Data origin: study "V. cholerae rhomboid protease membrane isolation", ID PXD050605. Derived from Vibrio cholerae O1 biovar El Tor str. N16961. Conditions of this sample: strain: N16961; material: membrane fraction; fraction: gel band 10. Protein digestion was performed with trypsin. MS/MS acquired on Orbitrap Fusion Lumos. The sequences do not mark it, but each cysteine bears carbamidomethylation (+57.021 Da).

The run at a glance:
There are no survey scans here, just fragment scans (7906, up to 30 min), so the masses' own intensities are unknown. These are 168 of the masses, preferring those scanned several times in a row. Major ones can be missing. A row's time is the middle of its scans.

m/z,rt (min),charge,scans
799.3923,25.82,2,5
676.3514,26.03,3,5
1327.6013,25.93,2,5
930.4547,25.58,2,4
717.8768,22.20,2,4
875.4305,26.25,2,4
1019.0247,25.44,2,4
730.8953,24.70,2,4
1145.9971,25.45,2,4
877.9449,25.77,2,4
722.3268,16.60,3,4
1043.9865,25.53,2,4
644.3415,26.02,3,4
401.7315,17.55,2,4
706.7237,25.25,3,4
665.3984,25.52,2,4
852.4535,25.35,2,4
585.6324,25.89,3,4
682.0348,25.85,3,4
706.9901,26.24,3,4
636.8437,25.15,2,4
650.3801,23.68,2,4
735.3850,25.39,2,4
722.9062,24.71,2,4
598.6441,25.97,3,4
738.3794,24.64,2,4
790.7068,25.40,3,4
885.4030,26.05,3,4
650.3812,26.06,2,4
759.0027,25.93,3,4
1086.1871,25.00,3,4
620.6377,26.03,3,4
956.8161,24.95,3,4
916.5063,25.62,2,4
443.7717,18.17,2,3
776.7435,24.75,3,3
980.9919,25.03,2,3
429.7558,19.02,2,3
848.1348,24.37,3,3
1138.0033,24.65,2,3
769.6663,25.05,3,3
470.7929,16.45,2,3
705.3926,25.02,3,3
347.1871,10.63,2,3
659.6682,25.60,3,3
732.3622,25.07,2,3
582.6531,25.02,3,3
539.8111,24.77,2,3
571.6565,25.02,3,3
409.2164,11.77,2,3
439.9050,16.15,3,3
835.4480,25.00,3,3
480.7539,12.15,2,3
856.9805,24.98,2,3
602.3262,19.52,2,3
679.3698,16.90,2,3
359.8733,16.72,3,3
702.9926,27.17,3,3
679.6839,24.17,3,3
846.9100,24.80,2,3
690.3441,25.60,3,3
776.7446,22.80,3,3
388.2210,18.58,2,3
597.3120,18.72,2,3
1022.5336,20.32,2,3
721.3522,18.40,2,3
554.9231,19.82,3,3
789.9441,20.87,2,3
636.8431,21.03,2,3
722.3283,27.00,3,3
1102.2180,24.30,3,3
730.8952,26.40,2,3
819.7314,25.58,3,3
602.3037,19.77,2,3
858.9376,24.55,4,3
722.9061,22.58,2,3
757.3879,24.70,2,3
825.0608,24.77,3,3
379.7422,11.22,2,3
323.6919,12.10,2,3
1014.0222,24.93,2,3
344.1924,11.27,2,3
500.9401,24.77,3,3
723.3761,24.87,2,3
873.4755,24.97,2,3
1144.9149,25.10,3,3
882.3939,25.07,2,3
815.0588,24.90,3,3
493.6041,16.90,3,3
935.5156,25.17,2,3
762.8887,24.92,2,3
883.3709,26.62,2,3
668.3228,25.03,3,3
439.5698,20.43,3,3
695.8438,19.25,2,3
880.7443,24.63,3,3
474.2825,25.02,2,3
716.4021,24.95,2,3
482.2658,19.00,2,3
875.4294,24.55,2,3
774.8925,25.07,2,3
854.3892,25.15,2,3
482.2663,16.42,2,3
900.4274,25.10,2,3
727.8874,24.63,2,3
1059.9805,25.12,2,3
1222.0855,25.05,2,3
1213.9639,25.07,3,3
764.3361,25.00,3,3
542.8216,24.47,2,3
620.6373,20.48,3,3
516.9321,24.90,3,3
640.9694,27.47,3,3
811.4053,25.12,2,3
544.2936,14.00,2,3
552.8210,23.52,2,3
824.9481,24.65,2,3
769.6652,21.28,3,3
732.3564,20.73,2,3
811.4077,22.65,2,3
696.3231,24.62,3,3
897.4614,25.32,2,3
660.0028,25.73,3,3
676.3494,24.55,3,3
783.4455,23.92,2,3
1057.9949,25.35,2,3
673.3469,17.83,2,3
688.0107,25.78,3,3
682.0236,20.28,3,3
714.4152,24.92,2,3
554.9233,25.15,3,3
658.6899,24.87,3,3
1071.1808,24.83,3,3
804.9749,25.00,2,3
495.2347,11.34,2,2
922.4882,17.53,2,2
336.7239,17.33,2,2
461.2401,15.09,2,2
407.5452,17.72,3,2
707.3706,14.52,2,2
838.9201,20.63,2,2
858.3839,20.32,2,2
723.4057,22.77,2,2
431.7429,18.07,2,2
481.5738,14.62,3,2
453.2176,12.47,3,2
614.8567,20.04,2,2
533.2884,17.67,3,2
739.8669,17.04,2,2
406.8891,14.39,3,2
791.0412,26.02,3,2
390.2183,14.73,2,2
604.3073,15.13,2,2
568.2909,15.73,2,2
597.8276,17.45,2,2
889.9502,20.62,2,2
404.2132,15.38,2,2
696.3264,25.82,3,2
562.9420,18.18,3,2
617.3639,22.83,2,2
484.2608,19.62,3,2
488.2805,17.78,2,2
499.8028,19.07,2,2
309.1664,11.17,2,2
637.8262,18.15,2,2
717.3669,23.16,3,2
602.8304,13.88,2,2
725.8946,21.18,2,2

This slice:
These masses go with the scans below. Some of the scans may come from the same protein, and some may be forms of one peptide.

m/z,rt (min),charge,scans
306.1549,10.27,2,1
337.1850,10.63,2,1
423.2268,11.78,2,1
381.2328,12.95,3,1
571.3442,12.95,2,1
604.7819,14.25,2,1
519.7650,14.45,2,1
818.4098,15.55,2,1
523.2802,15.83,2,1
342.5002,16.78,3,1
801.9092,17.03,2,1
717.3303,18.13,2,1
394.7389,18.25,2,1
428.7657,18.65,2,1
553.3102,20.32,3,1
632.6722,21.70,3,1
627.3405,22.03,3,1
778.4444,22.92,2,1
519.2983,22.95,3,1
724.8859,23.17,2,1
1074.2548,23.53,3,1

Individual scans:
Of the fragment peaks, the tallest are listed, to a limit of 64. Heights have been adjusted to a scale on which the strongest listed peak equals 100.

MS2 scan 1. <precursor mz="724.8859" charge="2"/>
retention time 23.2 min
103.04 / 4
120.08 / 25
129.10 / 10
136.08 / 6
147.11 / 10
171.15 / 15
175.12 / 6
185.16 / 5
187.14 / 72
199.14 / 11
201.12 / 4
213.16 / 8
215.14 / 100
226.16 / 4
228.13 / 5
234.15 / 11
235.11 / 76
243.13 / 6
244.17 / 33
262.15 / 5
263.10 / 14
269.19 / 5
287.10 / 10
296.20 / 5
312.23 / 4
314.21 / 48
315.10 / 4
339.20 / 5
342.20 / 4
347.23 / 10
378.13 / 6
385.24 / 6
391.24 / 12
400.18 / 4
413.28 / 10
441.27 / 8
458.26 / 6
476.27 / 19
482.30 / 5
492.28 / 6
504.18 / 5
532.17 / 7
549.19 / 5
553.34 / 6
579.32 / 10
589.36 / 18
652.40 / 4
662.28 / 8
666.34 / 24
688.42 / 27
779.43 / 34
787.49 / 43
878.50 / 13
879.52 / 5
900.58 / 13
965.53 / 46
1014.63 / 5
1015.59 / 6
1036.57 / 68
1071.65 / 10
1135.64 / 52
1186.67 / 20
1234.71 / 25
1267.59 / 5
Matched peaks:
- 235.11: a2
- 787.49: y7
- 688.42: y6
- 120.08: imm. F
- 1186.67: y11
- 476.27: y4
- 589.36: y5
- 263.10: b2
- 900.58: y8
- 234.15: y2
- 1071.65: y10
- 347.23: y3
- 129.10: y1-H2O
- 147.11: y1
- 287.10: int(DGN)
- 662.28: b6
- 441.27: int(VVIE)
- 532.17: b5-NH3
- 458.26: y4-H2O
- 378.13: b3
- 549.19: b5
- 342.20: int(VIE)
- 400.18: int(DGNI)
- 312.23: int(IVV)
Peptide matches:
#1 DFDGNIVVIELSK, almost certain
Protein: Periplasmic chaperone PpiD (VC_1918, Q9KQT0)
Likely also present: TLVVASVLSSTFPK [z=2] - b2 215.14, y2 244.17, b3 314.21, y3 391.24, b4 413.28, y4 492.28, y5 579.32, y6 666.34, y7 779.43, y8 878.50, y9 965.53, y10 1036.57, y11 1135.64, y12 1234.71

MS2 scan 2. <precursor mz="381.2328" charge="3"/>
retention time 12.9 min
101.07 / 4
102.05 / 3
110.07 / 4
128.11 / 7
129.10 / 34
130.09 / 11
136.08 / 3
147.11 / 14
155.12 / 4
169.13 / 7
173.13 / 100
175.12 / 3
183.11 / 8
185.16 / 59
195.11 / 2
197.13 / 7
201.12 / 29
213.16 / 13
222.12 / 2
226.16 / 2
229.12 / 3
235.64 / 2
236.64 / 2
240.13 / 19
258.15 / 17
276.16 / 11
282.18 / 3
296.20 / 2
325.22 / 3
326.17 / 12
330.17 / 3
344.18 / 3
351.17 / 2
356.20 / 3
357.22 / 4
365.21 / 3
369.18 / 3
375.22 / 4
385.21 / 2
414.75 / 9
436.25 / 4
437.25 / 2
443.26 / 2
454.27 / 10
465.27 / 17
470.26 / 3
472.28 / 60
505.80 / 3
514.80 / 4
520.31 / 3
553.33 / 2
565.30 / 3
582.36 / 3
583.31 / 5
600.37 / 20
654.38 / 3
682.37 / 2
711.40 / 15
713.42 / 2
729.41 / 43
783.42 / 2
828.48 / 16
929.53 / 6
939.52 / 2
Matched peaks:
- 173.13: int(VT-CO)
- 472.28: y4
- 185.16: a2
- 729.41: y6
- 129.10: y1-H2O
- 201.12: int(VT)
- 600.37: y5
- 465.27: y8++
- 258.15: y2-H2O
- 828.48: y7
- 711.40: y6-H2O
- 147.11: y1
- 213.16: b2
- 326.17: int(PVE)
- 130.09: y1-NH3
- 276.16: y2
- 454.27: y4-H2O
- 414.75: y7++
- 183.11: int(VT-H2O)
- 197.13: int(PV)
- 169.13: int(PV-CO)
- 929.53: y8
- 357.22: y3-H2O
- 514.80: y9++
- 375.22: y3
- 330.17: int(TVE)
- 582.36: y5-H2O
- 229.12: int(VE)
- 102.05: imm. E
- 505.80: y9-H2O++
- 365.21: y6++
- 325.22: int(KPV)
- 356.20: y6-H2O++
- 296.20: b3-H2O
- 236.64: y4++
- 226.16: int(KP)
Peptide matches:
#1 IVTVEKPVEK, almost certain
Protein: DUF2760 domain-containing protein (VC_1375, Q9KS84)

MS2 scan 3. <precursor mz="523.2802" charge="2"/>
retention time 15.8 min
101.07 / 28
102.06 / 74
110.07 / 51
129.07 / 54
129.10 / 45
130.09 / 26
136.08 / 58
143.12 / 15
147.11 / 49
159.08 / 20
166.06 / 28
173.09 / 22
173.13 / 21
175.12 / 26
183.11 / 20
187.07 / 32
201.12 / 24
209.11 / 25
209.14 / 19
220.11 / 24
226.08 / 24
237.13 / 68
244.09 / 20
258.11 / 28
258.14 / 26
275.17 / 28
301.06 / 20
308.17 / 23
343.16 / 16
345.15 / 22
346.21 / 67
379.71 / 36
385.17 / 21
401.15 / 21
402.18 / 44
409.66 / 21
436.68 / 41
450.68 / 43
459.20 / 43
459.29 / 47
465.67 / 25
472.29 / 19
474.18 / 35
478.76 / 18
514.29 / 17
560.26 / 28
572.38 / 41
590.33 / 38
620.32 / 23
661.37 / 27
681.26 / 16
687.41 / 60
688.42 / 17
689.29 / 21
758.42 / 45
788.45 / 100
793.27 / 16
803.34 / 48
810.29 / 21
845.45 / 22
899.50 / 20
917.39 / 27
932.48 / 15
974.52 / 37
Matched peaks:
- 788.45: y7
- 102.06: imm. E
- 346.21: y3
- 687.41: y6
- 129.07: b2
- 147.11: y1
- 459.29: y4
- 129.10: y1-H2O
- 572.38: y5
- 974.52: y9
- 474.18: b5
- 101.07: a2
- 275.17: y2
- 258.11: b3
- 258.14: y2-NH3
- 130.09: y1-NH3
- 478.76: y9-H2O++
Peptide matches:
#1 AGETDLLAQK, almost certain
Protein: Periplasmic chaperone PpiD (VC_1918, Q9KQT0)

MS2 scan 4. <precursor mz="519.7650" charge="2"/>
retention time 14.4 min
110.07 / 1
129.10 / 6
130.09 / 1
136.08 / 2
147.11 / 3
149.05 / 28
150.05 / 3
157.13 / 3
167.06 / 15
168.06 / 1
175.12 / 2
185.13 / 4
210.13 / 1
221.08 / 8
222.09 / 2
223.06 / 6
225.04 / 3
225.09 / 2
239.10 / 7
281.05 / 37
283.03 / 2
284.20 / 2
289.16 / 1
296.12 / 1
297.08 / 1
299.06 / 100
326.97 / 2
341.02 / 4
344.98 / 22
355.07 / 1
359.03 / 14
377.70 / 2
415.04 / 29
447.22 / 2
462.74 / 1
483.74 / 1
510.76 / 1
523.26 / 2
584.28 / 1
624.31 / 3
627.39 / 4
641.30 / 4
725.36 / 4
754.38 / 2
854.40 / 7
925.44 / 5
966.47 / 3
Matched peaks:
- 854.40: y8
- 925.44: y9
- 725.36: y7
- 185.13: b2
- 624.31: y6
- 157.13: a2
- 523.26: y5
- 175.12: y1
- 510.76: prec-H2O++
- 289.16: y3
Peptide matches:
#1 IAETTSFGGR, highly likely
Protein: Flagellin A (flaA, P0C6C3)

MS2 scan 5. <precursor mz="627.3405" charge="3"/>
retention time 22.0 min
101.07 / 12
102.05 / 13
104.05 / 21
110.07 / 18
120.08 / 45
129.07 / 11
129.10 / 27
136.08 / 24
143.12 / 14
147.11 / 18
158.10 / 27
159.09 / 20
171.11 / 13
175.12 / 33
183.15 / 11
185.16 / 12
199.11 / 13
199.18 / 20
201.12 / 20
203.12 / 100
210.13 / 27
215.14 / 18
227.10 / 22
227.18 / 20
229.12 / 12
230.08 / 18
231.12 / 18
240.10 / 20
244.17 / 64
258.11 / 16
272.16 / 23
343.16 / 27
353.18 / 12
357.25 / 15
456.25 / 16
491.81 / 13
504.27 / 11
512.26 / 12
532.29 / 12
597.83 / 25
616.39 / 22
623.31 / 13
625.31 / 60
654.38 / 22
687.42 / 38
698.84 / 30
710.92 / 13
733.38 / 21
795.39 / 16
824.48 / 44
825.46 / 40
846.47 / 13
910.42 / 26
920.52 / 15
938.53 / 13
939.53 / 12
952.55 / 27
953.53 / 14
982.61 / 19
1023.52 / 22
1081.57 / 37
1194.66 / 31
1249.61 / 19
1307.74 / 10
Matched peaks:
- 203.12: a2
- 824.48: y8
- 825.46: y15++
- 687.42: y7
- 1081.57: y10
- 175.12: y1
- 1194.66: y11
- 343.16: int(NDL)
- 952.55: y9
- 597.83: y11++
- 272.16: int(ASL)
- 616.39: y6
- 654.38: y12++
- 104.05: imm. M
- 231.12: b2
- 110.07: imm. H
- 456.25: int(NDLL)
- 710.92: y13++
- 102.05: imm. E
- 101.07: imm. Q
- 532.29: y10-H2O++
- 1307.74: y12
Peptide matches:
#1 MVNDLLLEQHAASLGLR, almost certain
Protein: Periplasmic chaperone PpiD (VC_1918, Q9KQT0)

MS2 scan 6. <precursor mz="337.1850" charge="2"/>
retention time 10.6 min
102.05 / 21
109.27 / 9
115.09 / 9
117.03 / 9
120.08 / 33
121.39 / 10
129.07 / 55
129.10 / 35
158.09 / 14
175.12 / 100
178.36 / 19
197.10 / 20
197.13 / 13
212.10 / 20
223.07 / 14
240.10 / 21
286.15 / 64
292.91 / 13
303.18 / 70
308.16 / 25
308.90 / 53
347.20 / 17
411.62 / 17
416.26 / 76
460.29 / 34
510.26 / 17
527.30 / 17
Matched peaks: none made
Peptide matches: no peptide assigned

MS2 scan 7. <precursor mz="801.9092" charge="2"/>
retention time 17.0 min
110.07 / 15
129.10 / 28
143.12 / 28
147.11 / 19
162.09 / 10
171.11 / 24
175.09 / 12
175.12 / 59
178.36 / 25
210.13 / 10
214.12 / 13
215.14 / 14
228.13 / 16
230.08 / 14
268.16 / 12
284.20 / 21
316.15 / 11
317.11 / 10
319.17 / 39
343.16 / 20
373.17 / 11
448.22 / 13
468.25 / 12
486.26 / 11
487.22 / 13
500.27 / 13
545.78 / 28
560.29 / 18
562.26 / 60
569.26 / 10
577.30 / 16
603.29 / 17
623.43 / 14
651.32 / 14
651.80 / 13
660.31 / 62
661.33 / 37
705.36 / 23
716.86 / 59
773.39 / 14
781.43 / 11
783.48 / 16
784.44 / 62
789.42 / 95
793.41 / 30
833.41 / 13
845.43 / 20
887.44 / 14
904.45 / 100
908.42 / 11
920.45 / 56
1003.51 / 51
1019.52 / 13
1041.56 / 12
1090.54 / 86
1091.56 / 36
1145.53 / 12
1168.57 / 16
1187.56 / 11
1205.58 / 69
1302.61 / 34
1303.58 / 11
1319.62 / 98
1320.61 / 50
Matched peaks:
- 904.45: y8
- 1319.62: y12
- 789.42: y7
- 1090.54: y10
- 1205.58: y11
- 660.31: y12++
- 562.26: y5
- 716.86: y13++
- 175.12: y1
- 319.17: y3
- 661.33: y6
- 545.78: y10++
- 143.12: a2
- 171.11: b2
- 284.20: b3
- 343.16: int(IND)
- 603.29: y11++
- 228.13: int(IN)
- 230.08: int(ND)
- 773.39: y14++
- 651.80: y12-NH3++
- 214.12: int(VN)
- 448.22: y4
- 1041.56: b10
- 1187.56: y11-H2O
- 317.11: int(NDS)
Peptide matches:
#1 GLINDSVDKVNEGSR, almost certain
Protein: Methyl-accepting chemotaxis protein (VC_A1092, Q9KKL2)

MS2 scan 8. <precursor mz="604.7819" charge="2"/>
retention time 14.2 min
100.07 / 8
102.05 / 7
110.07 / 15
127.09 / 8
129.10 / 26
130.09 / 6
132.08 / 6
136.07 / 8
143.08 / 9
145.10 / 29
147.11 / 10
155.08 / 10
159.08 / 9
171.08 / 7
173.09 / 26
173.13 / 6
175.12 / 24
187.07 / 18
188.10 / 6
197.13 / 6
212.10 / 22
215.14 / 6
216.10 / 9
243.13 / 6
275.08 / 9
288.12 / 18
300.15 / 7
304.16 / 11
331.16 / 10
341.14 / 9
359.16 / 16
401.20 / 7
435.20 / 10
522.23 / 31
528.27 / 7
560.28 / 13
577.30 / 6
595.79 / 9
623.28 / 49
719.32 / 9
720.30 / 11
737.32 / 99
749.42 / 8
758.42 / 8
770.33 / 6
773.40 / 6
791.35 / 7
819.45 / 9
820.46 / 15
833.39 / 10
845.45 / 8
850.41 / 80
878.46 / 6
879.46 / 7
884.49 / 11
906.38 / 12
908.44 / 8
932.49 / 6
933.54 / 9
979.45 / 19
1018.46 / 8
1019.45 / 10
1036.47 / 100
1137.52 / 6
Matched peaks:
- 1036.47: y9
- 737.32: y6
- 850.41: y7
- 623.28: y5
- 522.23: y4
- 145.10: a2
- 173.09: b2
- 175.12: y1
- 212.10: b3-H2O
- 979.45: y8
- 187.07: int(GE)
- 288.12: int(TGE)
- 359.16: b4
- 304.16: y2
- 720.30: y6-NH3
- 1019.45: y9-NH3
- 155.08: b2-H2O
- 331.16: a4
- 435.20: y3
- 833.39: y7-NH3
- 341.14: b4-H2O
- 216.10: int(NT)
- 159.08: int(TG)
- 1018.46: y9-H2O
- 401.20: int(TGEL)
- 300.15: int(GEL)
- 102.05: imm. E
- 1137.52: y10
- 243.13: int(EL)
- 215.14: int(EL-CO)
- 188.10: int(NT-CO)
Peptide matches:
#1 ATGELNTSMER, almost certain
Protein: Flagellin A (flaA, P0C6C3)

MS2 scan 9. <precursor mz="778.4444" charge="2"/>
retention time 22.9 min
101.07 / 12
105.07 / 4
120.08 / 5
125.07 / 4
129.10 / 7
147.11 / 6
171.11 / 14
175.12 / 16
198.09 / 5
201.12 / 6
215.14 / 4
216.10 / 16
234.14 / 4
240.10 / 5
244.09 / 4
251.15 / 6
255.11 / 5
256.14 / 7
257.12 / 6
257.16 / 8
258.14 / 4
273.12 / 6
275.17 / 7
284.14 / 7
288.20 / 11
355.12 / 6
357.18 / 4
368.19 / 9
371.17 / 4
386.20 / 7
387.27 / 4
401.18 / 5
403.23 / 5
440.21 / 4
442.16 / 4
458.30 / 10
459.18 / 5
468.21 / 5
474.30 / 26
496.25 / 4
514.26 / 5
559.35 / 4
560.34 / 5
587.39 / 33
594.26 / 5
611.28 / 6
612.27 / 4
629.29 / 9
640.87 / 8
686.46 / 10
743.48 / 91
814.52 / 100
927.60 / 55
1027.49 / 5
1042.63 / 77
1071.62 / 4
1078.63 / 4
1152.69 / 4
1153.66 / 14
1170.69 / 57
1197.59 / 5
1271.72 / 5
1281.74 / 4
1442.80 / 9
Matched peaks:
- 814.52: y8
- 743.48: y7
- 1042.63: y10
- 1170.69: y11
- 927.60: y9
- 587.39: y5
- 474.30: y4
- 175.12: y1
- 216.10: int(SQ)
- 1153.66: y11-NH3
- 171.11: b2
- 101.07: imm. Q
- 288.20: y2
- 686.46: y6
- 629.29: b6
- 368.19: b4-H2O
- 1442.80: y14
- 640.87: y12-H2O++
- 386.20: b4
- 201.12: int(IS)
- 273.12: int(GSQ)
- 611.28: b6-H2O
- 257.12: int(QQ)
- 514.26: b5
- 198.09: int(SQ-H2O)
- 401.18: int(GSQQ)
- 255.11: int(GSQ-H2O)
- 459.18: int(SQQD)
- 258.14: b3
- 387.27: y3
- 357.18: int(QDL)
- 612.27: b6-NH3
- 244.09: int(QD)
- 496.25: b5-H2O
Peptide matches:
#1 IGSQQDLAGVISVLR, almost certain
Protein: Periplasmic chaperone PpiD (VC_1918, Q9KQT0)

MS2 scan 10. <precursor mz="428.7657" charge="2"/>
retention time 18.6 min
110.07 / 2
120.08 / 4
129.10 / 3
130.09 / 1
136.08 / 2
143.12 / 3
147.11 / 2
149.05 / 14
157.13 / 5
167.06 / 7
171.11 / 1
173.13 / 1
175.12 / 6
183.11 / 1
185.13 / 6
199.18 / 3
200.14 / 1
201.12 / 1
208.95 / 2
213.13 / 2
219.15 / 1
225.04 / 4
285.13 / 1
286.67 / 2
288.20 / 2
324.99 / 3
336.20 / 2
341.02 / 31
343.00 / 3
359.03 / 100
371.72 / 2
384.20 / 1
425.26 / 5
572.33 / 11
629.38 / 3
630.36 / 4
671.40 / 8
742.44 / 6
Matched peaks:
- 572.33: y4
- 671.40: y5
- 185.13: b2
- 742.44: y6
- 175.12: y1
- 425.26: y3
- 157.13: a2
- 120.08: imm. F
- 286.67: y4++
- 288.20: y2
- 110.07: imm. H
- 371.72: y6++
- 336.20: y5++
- 384.20: int(VFH)
Peptide matches:
#1 LAVFHLR at M+1, highly likely
Protein: Ribonucleoside-diphosphate reductase (VC_1256, Q9KSK0)

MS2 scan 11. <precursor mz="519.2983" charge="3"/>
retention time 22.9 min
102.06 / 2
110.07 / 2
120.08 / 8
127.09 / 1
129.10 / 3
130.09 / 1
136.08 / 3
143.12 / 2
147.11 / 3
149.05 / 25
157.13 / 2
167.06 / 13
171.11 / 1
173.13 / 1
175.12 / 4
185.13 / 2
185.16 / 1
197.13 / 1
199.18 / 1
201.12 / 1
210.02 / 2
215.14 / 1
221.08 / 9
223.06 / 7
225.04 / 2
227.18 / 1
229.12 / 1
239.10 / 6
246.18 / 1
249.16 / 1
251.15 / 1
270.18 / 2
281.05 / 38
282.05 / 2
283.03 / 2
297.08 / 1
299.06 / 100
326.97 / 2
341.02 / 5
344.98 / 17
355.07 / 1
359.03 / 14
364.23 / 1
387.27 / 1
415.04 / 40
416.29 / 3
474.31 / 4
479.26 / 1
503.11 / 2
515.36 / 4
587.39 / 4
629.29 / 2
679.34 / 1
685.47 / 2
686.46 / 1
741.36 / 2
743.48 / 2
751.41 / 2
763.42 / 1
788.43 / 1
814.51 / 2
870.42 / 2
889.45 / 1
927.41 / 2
Same neutral mass as scan 9, at another charge and at about the same time. Shared peaks include that scan's b6, y1, y3, y4, y5, y6, y7 and y8.
Matched peaks:
- 474.31: y4
- 175.12: y1
- 587.39: y5
- 743.48: y7
- 814.51: y8
- 629.29: b6
- 143.12: a2
- 870.42: b9
- 171.11: b2
- 686.46: y6
- 387.27: y3
Peptide matches:
#1 IGSQQDLAGVISVLR, highly likely
Protein: Periplasmic chaperone PpiD (VC_1918, Q9KQT0)

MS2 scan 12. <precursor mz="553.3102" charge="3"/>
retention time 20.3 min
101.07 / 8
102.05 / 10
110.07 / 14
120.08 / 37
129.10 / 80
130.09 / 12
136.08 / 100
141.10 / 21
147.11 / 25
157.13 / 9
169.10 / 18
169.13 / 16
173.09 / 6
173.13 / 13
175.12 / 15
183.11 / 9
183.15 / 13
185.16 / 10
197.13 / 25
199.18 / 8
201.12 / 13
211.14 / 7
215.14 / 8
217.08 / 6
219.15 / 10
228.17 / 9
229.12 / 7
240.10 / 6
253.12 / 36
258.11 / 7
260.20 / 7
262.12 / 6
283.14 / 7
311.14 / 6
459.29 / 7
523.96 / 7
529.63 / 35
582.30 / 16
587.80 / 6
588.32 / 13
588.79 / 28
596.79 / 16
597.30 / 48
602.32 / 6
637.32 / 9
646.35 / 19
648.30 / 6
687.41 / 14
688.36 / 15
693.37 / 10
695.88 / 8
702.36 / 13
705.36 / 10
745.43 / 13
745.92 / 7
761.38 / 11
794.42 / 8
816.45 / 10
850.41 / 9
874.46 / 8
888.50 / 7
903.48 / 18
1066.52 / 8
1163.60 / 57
Matched peaks:
- 136.08: imm. Y
- 129.10: y1-H2O
- 1163.60: y10
- 529.63: y14+++
- 147.11: y1
- 141.10: a2
- 646.35: y11++
- 903.48: y8
- 169.10: b2
- 582.30: y10++
- 687.41: y6
- 745.43: y13++
- 130.09: y1-NH3
- 102.05: imm. E
- 816.45: y7
- 695.88: y12++
- 101.07: imm. Q
- 260.20: y2
- 459.29: y4
Peptide matches:
#1 APVVKPYSEVEQAIK, almost certain
Protein: Periplasmic chaperone PpiD (VC_1918, Q9KQT0)

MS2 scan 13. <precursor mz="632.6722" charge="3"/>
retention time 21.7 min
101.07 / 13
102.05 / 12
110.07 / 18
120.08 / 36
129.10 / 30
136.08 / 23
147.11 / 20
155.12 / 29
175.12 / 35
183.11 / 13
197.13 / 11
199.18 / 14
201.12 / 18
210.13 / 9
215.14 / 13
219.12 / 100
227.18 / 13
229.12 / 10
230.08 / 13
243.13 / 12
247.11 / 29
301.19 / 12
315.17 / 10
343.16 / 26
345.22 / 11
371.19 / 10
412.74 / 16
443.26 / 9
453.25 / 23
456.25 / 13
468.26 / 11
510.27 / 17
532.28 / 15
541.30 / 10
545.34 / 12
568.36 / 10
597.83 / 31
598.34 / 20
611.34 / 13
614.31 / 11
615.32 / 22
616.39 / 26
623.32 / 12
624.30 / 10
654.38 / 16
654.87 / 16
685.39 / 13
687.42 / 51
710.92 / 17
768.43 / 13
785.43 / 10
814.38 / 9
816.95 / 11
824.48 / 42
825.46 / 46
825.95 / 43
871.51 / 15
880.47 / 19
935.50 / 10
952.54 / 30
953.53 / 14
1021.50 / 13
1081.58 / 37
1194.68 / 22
Relative to scan 5, this peptide measures about 16.00 Da heavier. Recurring here: scan 5's y8, y9, y10, y11, y11++, y12++, y13++ and y15++. Shifted by that mass: scan 5's b2 to 247.11.
Matched peaks:
- 219.12: a2
- 687.42: y7
- 825.46: y15++
- 824.48: y8
- 1081.58: y10
- 175.12: y1
- 597.83: y11++
- 952.54: y9
- 247.11: b2
- 343.16: int(NDL)
- 616.39: y6
- 1194.68: y11
- 110.07: imm. H
- 201.12: int(SL)
- 710.92: y13++
- 654.38: y12++
- 412.74: y8++
- 532.28: y10-H2O++
- 199.18: int(LL-CO)
- 456.25: int(NDLL)
- 183.11: b2-CH4SO
- 101.07: imm. Q
- 230.08: int(ND)
- 227.18: int(LL)
- 215.14: int(LE-CO)
- 768.43: y14++
- 243.13: int(LE)
- 102.05: imm. E
- 545.34: y5
- 468.26: y9-NH3++
- 816.95: y15-NH3++
- 345.22: y3
- 229.12: int(DL)
- 541.30: y10++
- 371.19: int(LEQ)
- 935.50: y9-NH3
Peptide matches:
#1 M(ox)VNDLLLEQHAASLGLR, almost certain
Protein: Periplasmic chaperone PpiD (VC_1918, Q9KQT0)

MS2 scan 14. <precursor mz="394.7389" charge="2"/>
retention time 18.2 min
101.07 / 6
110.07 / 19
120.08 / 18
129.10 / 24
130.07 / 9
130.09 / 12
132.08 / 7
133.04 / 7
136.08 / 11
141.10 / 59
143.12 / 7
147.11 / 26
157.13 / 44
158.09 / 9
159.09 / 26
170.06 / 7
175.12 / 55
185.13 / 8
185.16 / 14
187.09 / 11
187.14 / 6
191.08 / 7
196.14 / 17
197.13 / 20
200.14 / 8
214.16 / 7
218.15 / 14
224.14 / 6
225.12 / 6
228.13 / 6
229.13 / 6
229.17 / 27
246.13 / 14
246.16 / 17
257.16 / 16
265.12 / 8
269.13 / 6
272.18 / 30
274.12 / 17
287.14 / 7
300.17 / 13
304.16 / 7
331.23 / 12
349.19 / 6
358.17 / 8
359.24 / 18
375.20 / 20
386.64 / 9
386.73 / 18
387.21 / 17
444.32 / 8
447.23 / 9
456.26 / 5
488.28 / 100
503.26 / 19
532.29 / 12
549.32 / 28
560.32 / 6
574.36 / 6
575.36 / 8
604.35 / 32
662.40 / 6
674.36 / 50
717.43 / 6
Matched peaks:
- 157.13: a2
- 604.35: y5
- 147.11: y1
- 129.10: y1-H2O
- 218.15: y2
- 331.23: y3
- 130.09: y1-NH3
- 200.14: y2-H2O
- 185.13: b2
- 444.32: y4
- 133.04: imm. C(cam)
- 717.43: y6
Peptide matches:
#1 ALCLLAK, almost certain
Protein: DnaK-related protein (VC_1373, Q9KS86)

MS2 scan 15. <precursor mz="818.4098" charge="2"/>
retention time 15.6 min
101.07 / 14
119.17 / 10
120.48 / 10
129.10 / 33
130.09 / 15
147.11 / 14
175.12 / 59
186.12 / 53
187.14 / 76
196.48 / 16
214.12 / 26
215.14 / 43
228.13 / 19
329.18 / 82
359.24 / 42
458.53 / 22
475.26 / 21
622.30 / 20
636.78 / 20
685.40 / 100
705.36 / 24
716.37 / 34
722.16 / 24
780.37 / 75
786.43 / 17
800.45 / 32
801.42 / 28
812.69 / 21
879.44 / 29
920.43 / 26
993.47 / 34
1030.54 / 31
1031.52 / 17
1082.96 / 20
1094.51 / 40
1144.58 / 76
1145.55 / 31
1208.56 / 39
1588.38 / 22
Matched peaks:
- 329.18: b3
- 187.14: a2
- 780.37: y7
- 175.12: y1
- 215.14: b2
- 1094.51: y10
- 1208.56: y11
- 716.37: y7-CH4SO
- 993.47: y9
- 879.44: y8
- 475.26: y4
- 622.30: y5
- 101.07: imm. Q
Peptide matches:
#1 TINVNTNVSAM(ox)TAQR, almost certain
Protein: Flagellin A (flaA, P0C6C3)

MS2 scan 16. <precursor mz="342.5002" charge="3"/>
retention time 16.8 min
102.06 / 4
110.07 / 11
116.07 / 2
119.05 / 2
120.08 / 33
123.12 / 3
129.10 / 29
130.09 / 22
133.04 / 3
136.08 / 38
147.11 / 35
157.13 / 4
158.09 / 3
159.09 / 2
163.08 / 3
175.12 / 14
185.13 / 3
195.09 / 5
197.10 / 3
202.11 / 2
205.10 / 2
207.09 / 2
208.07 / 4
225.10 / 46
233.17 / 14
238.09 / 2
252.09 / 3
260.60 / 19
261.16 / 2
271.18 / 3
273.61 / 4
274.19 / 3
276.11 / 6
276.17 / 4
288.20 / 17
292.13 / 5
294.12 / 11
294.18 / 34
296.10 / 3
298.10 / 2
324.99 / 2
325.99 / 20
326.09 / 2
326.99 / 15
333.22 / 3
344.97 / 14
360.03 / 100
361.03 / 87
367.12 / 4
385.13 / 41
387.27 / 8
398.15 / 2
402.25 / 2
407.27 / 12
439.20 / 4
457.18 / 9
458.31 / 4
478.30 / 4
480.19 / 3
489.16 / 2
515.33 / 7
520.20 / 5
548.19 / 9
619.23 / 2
Matched peaks: none made
Peptide matches: no confident match

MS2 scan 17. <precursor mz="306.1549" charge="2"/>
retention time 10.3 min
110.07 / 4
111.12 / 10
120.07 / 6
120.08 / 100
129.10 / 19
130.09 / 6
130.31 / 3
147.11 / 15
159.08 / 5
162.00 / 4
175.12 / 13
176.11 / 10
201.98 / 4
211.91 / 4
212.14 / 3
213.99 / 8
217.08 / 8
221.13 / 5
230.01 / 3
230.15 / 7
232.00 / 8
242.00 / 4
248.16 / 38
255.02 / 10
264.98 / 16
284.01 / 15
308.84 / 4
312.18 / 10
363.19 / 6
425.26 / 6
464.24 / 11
Matched peaks: none made
Peptide matches: no confident match

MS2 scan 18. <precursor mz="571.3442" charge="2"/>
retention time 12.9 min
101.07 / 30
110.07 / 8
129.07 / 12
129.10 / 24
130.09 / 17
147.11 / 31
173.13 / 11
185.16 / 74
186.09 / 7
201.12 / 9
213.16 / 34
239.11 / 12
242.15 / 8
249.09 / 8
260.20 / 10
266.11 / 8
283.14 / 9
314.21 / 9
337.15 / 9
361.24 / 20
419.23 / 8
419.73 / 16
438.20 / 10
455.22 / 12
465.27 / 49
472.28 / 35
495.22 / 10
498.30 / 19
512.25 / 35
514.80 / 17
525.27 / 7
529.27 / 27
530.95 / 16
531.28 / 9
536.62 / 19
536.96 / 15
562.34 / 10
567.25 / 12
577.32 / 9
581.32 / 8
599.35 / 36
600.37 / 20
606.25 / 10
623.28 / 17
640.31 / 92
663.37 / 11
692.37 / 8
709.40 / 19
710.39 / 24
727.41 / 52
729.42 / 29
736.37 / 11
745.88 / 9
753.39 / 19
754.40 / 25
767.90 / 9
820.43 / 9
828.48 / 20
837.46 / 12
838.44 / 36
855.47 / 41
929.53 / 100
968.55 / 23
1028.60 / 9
The same neutral mass as scan 2, in a different charge state and at about the same time. Recurring here: scan 2's y1, y4, y5, y6, y7, y8, y8++ and y9++.
Matched peaks:
- 929.53: y8
- 185.16: a2
- 465.27: y8++
- 472.28: y4
- 213.16: b2
- 147.11: y1
- 729.42: y6
- 129.10: y1-H2O
- 828.48: y7
- 600.37: y5
- 130.09: y1-NH3
- 514.80: y9++
- 562.34: prec-H2O++
- 1028.60: y9
- 314.21: b3
Peptide matches:
#1 IVTVEKPVEK, almost certain
Protein: DUF2760 domain-containing protein (VC_1375, Q9KS84)

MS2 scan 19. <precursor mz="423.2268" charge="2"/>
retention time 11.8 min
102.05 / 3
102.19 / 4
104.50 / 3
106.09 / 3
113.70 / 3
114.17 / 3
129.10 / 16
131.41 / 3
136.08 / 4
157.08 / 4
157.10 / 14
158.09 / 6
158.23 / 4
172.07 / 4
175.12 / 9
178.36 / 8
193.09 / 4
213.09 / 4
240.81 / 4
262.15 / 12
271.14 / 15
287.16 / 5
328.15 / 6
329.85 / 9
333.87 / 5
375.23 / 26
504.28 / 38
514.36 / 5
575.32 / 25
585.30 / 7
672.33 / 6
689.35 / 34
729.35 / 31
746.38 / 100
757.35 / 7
Matched peaks:
- 746.38: y7
- 504.28: y4
- 689.35: y6
- 729.35: y7-NH3
- 375.23: y3
- 575.32: y5
- 129.10: a2
- 271.14: b3
- 157.10: b2
- 262.15: y2
- 175.12: y1
- 672.33: y6-NH3
- 158.09: y1-NH3
- 172.07: int(GN)
- 102.05: imm. E
Peptide matches:
#1 VGNAEISR, almost certain
Protein: Periplasmic chaperone PpiD (VC_1918, Q9KQT0)

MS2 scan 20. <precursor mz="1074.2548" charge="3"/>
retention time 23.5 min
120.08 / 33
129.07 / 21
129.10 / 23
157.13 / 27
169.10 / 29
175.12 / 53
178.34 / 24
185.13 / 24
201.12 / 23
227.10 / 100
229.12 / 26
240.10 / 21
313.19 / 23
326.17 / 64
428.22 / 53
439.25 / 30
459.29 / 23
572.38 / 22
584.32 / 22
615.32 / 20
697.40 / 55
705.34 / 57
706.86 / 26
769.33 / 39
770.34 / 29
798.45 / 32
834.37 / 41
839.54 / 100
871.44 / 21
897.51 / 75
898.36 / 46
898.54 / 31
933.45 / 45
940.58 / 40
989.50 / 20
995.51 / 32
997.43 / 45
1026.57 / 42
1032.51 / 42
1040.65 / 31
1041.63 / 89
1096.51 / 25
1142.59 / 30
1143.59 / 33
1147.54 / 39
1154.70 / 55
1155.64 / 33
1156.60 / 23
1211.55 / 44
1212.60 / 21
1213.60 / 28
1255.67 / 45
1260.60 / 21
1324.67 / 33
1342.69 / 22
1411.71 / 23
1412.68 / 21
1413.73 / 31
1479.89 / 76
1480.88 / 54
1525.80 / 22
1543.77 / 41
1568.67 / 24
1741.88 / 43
Matched peaks:
- 839.54: y8
- 1041.63: y10
- 1479.89: y14
- 326.17: int(PEV)
- 1154.70: y11
- 1255.67: b12
- 1741.88: b17
- 940.58: y9
- 1143.59: b11 13C
- 120.08: imm. F
- 1324.67: b13-H2O
- 995.51: b10
- 1413.73: b14
- 1142.59: b11
- 439.25: int(PEVL)
- 157.13: a2
- 185.13: b2
- 459.29: y4
- 129.10: y1-H2O
- 1342.69: b13
- 572.38: y5
- 871.44: b17++
Peptide matches:
#1 AISATVVHTDFISAEQAPEVLTTPAVLQALK, highly likely
Protein: Periplasmic chaperone PpiD (VC_1918, Q9KQT0)

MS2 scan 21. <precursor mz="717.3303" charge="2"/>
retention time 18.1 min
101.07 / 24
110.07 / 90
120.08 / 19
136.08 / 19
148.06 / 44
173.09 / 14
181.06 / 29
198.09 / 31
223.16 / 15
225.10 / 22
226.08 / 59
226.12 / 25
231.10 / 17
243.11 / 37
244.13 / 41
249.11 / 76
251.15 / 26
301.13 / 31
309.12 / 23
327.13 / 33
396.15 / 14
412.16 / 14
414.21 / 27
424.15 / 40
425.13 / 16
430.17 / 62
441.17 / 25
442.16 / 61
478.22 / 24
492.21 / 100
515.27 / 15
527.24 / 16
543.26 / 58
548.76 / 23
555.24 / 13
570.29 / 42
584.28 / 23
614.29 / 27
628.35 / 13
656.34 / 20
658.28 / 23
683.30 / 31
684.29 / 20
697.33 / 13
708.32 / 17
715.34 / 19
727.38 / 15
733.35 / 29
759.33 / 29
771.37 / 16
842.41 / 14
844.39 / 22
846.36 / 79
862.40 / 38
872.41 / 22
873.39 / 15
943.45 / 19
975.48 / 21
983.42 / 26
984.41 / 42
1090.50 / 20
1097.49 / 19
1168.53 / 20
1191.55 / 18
Matched peaks:
- 492.21: b8-H2O++
- 110.07: imm. H
- 846.36: b7-H2O
- 249.11: y2
- 430.17: int(EYH)
- 442.16: b4-NH3
- 226.08: b2-NH3
- 543.26: int(IEYH)
- 148.06: y1
- 570.29: y5
- 984.41: b8-NH3
- 862.40: y7
- 243.11: b2
- 327.13: b3-NH3
- 301.13: int(YH)
- 683.30: b6-H2O
- 733.35: y6
- 414.21: int(YHI)
- 251.15: int(HI)
- 983.42: b8-H2O
- 441.17: b4-H2O
- 101.07: a1
- 584.28: b10-H2O++
- 548.76: b9-H2O++
- 225.10: b2-H2O
- 844.39: y7-H2O
- 975.48: y8
- 684.29: b6-NH3
- 1090.50: y9
- 1168.53: b10-NH3
- 715.34: y6-H2O
- 136.08: imm. Y
- 1097.49: b9-NH3
- 1191.55: y10
- 231.10: y2-H2O
- 708.32: prec-H2O++
- 223.16: int(HI-CO)
- 412.16: int(EYH-H2O)
- 173.09: int(AT)
- 555.24: b5-NH3
Peptide matches:
#1 QNTDIEYHIATE, almost certain
Protein: Periplasmic chaperone PpiD (VC_1918, Q9KQT0)

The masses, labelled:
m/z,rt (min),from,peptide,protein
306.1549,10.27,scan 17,not assigned,-
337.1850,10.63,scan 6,not assigned,-
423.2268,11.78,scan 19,VGNAEISR,Periplasmic chaperone PpiD (Q9KQT0)
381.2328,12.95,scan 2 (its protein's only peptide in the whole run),IVTVEKPVEK,DUF2760 domain-containing protein (Q9KS84) (rests on one peptide)
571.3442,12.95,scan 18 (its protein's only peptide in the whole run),IVTVEKPVEK,DUF2760 domain-containing protein (Q9KS84) (rests on one peptide)
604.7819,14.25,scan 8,ATGELNTSMER,flaA
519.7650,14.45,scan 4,IAETTSFGGR,flaA
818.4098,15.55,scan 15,TINVNTNVSAM(ox)TAQR,flaA
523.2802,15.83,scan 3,AGETDLLAQK,Periplasmic chaperone PpiD (Q9KQT0)
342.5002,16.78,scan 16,not assigned,-
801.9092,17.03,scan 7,GLINDSVDKVNEGSR,Methyl-accepting chemotaxis protein (Q9KKL2)
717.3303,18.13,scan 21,QNTDIEYHIATE,Periplasmic chaperone PpiD (Q9KQT0)
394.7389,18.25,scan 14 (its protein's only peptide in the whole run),ALCLLAK,DnaK-related protein (Q9KS86) (rests on one peptide)
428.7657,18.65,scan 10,LAVFHLR at M+1,Ribonucleoside-diphosphate reductase (Q9KSK0)
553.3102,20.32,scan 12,APVVKPYSEVEQAIK,Periplasmic chaperone PpiD (Q9KQT0)
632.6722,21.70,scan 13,M(ox)VNDLLLEQHAASLGLR,Periplasmic chaperone PpiD (Q9KQT0)
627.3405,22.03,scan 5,MVNDLLLEQHAASLGLR,Periplasmic chaperone PpiD (Q9KQT0)
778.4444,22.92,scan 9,IGSQQDLAGVISVLR,Periplasmic chaperone PpiD (Q9KQT0)
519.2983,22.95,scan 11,IGSQQDLAGVISVLR,Periplasmic chaperone PpiD (Q9KQT0)
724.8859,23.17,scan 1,DFDGNIVVIELSK,Periplasmic chaperone PpiD (Q9KQT0)
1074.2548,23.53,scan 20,AISATVVHTDFISAEQAPEVLTTPAVLQALK,Periplasmic chaperone PpiD (Q9KQT0)

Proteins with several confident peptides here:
- Scans 1, 3, 5, 9, 11, 12, 13, 19, 20 and 21: 8 peptides of Periplasmic chaperone PpiD (VC_1918, Q9KQT0). These scans cover residues 45-52, 95-111, 364-378, 414-444, 514-523, 561-573 and 593-619 of its 619 residues.
- Scans 4, 8 and 15: 3 peptides of Flagellin A (flaA, P0C6C3). These scans cover residues 2-16, 21-31 and 126-135 of its 379 residues.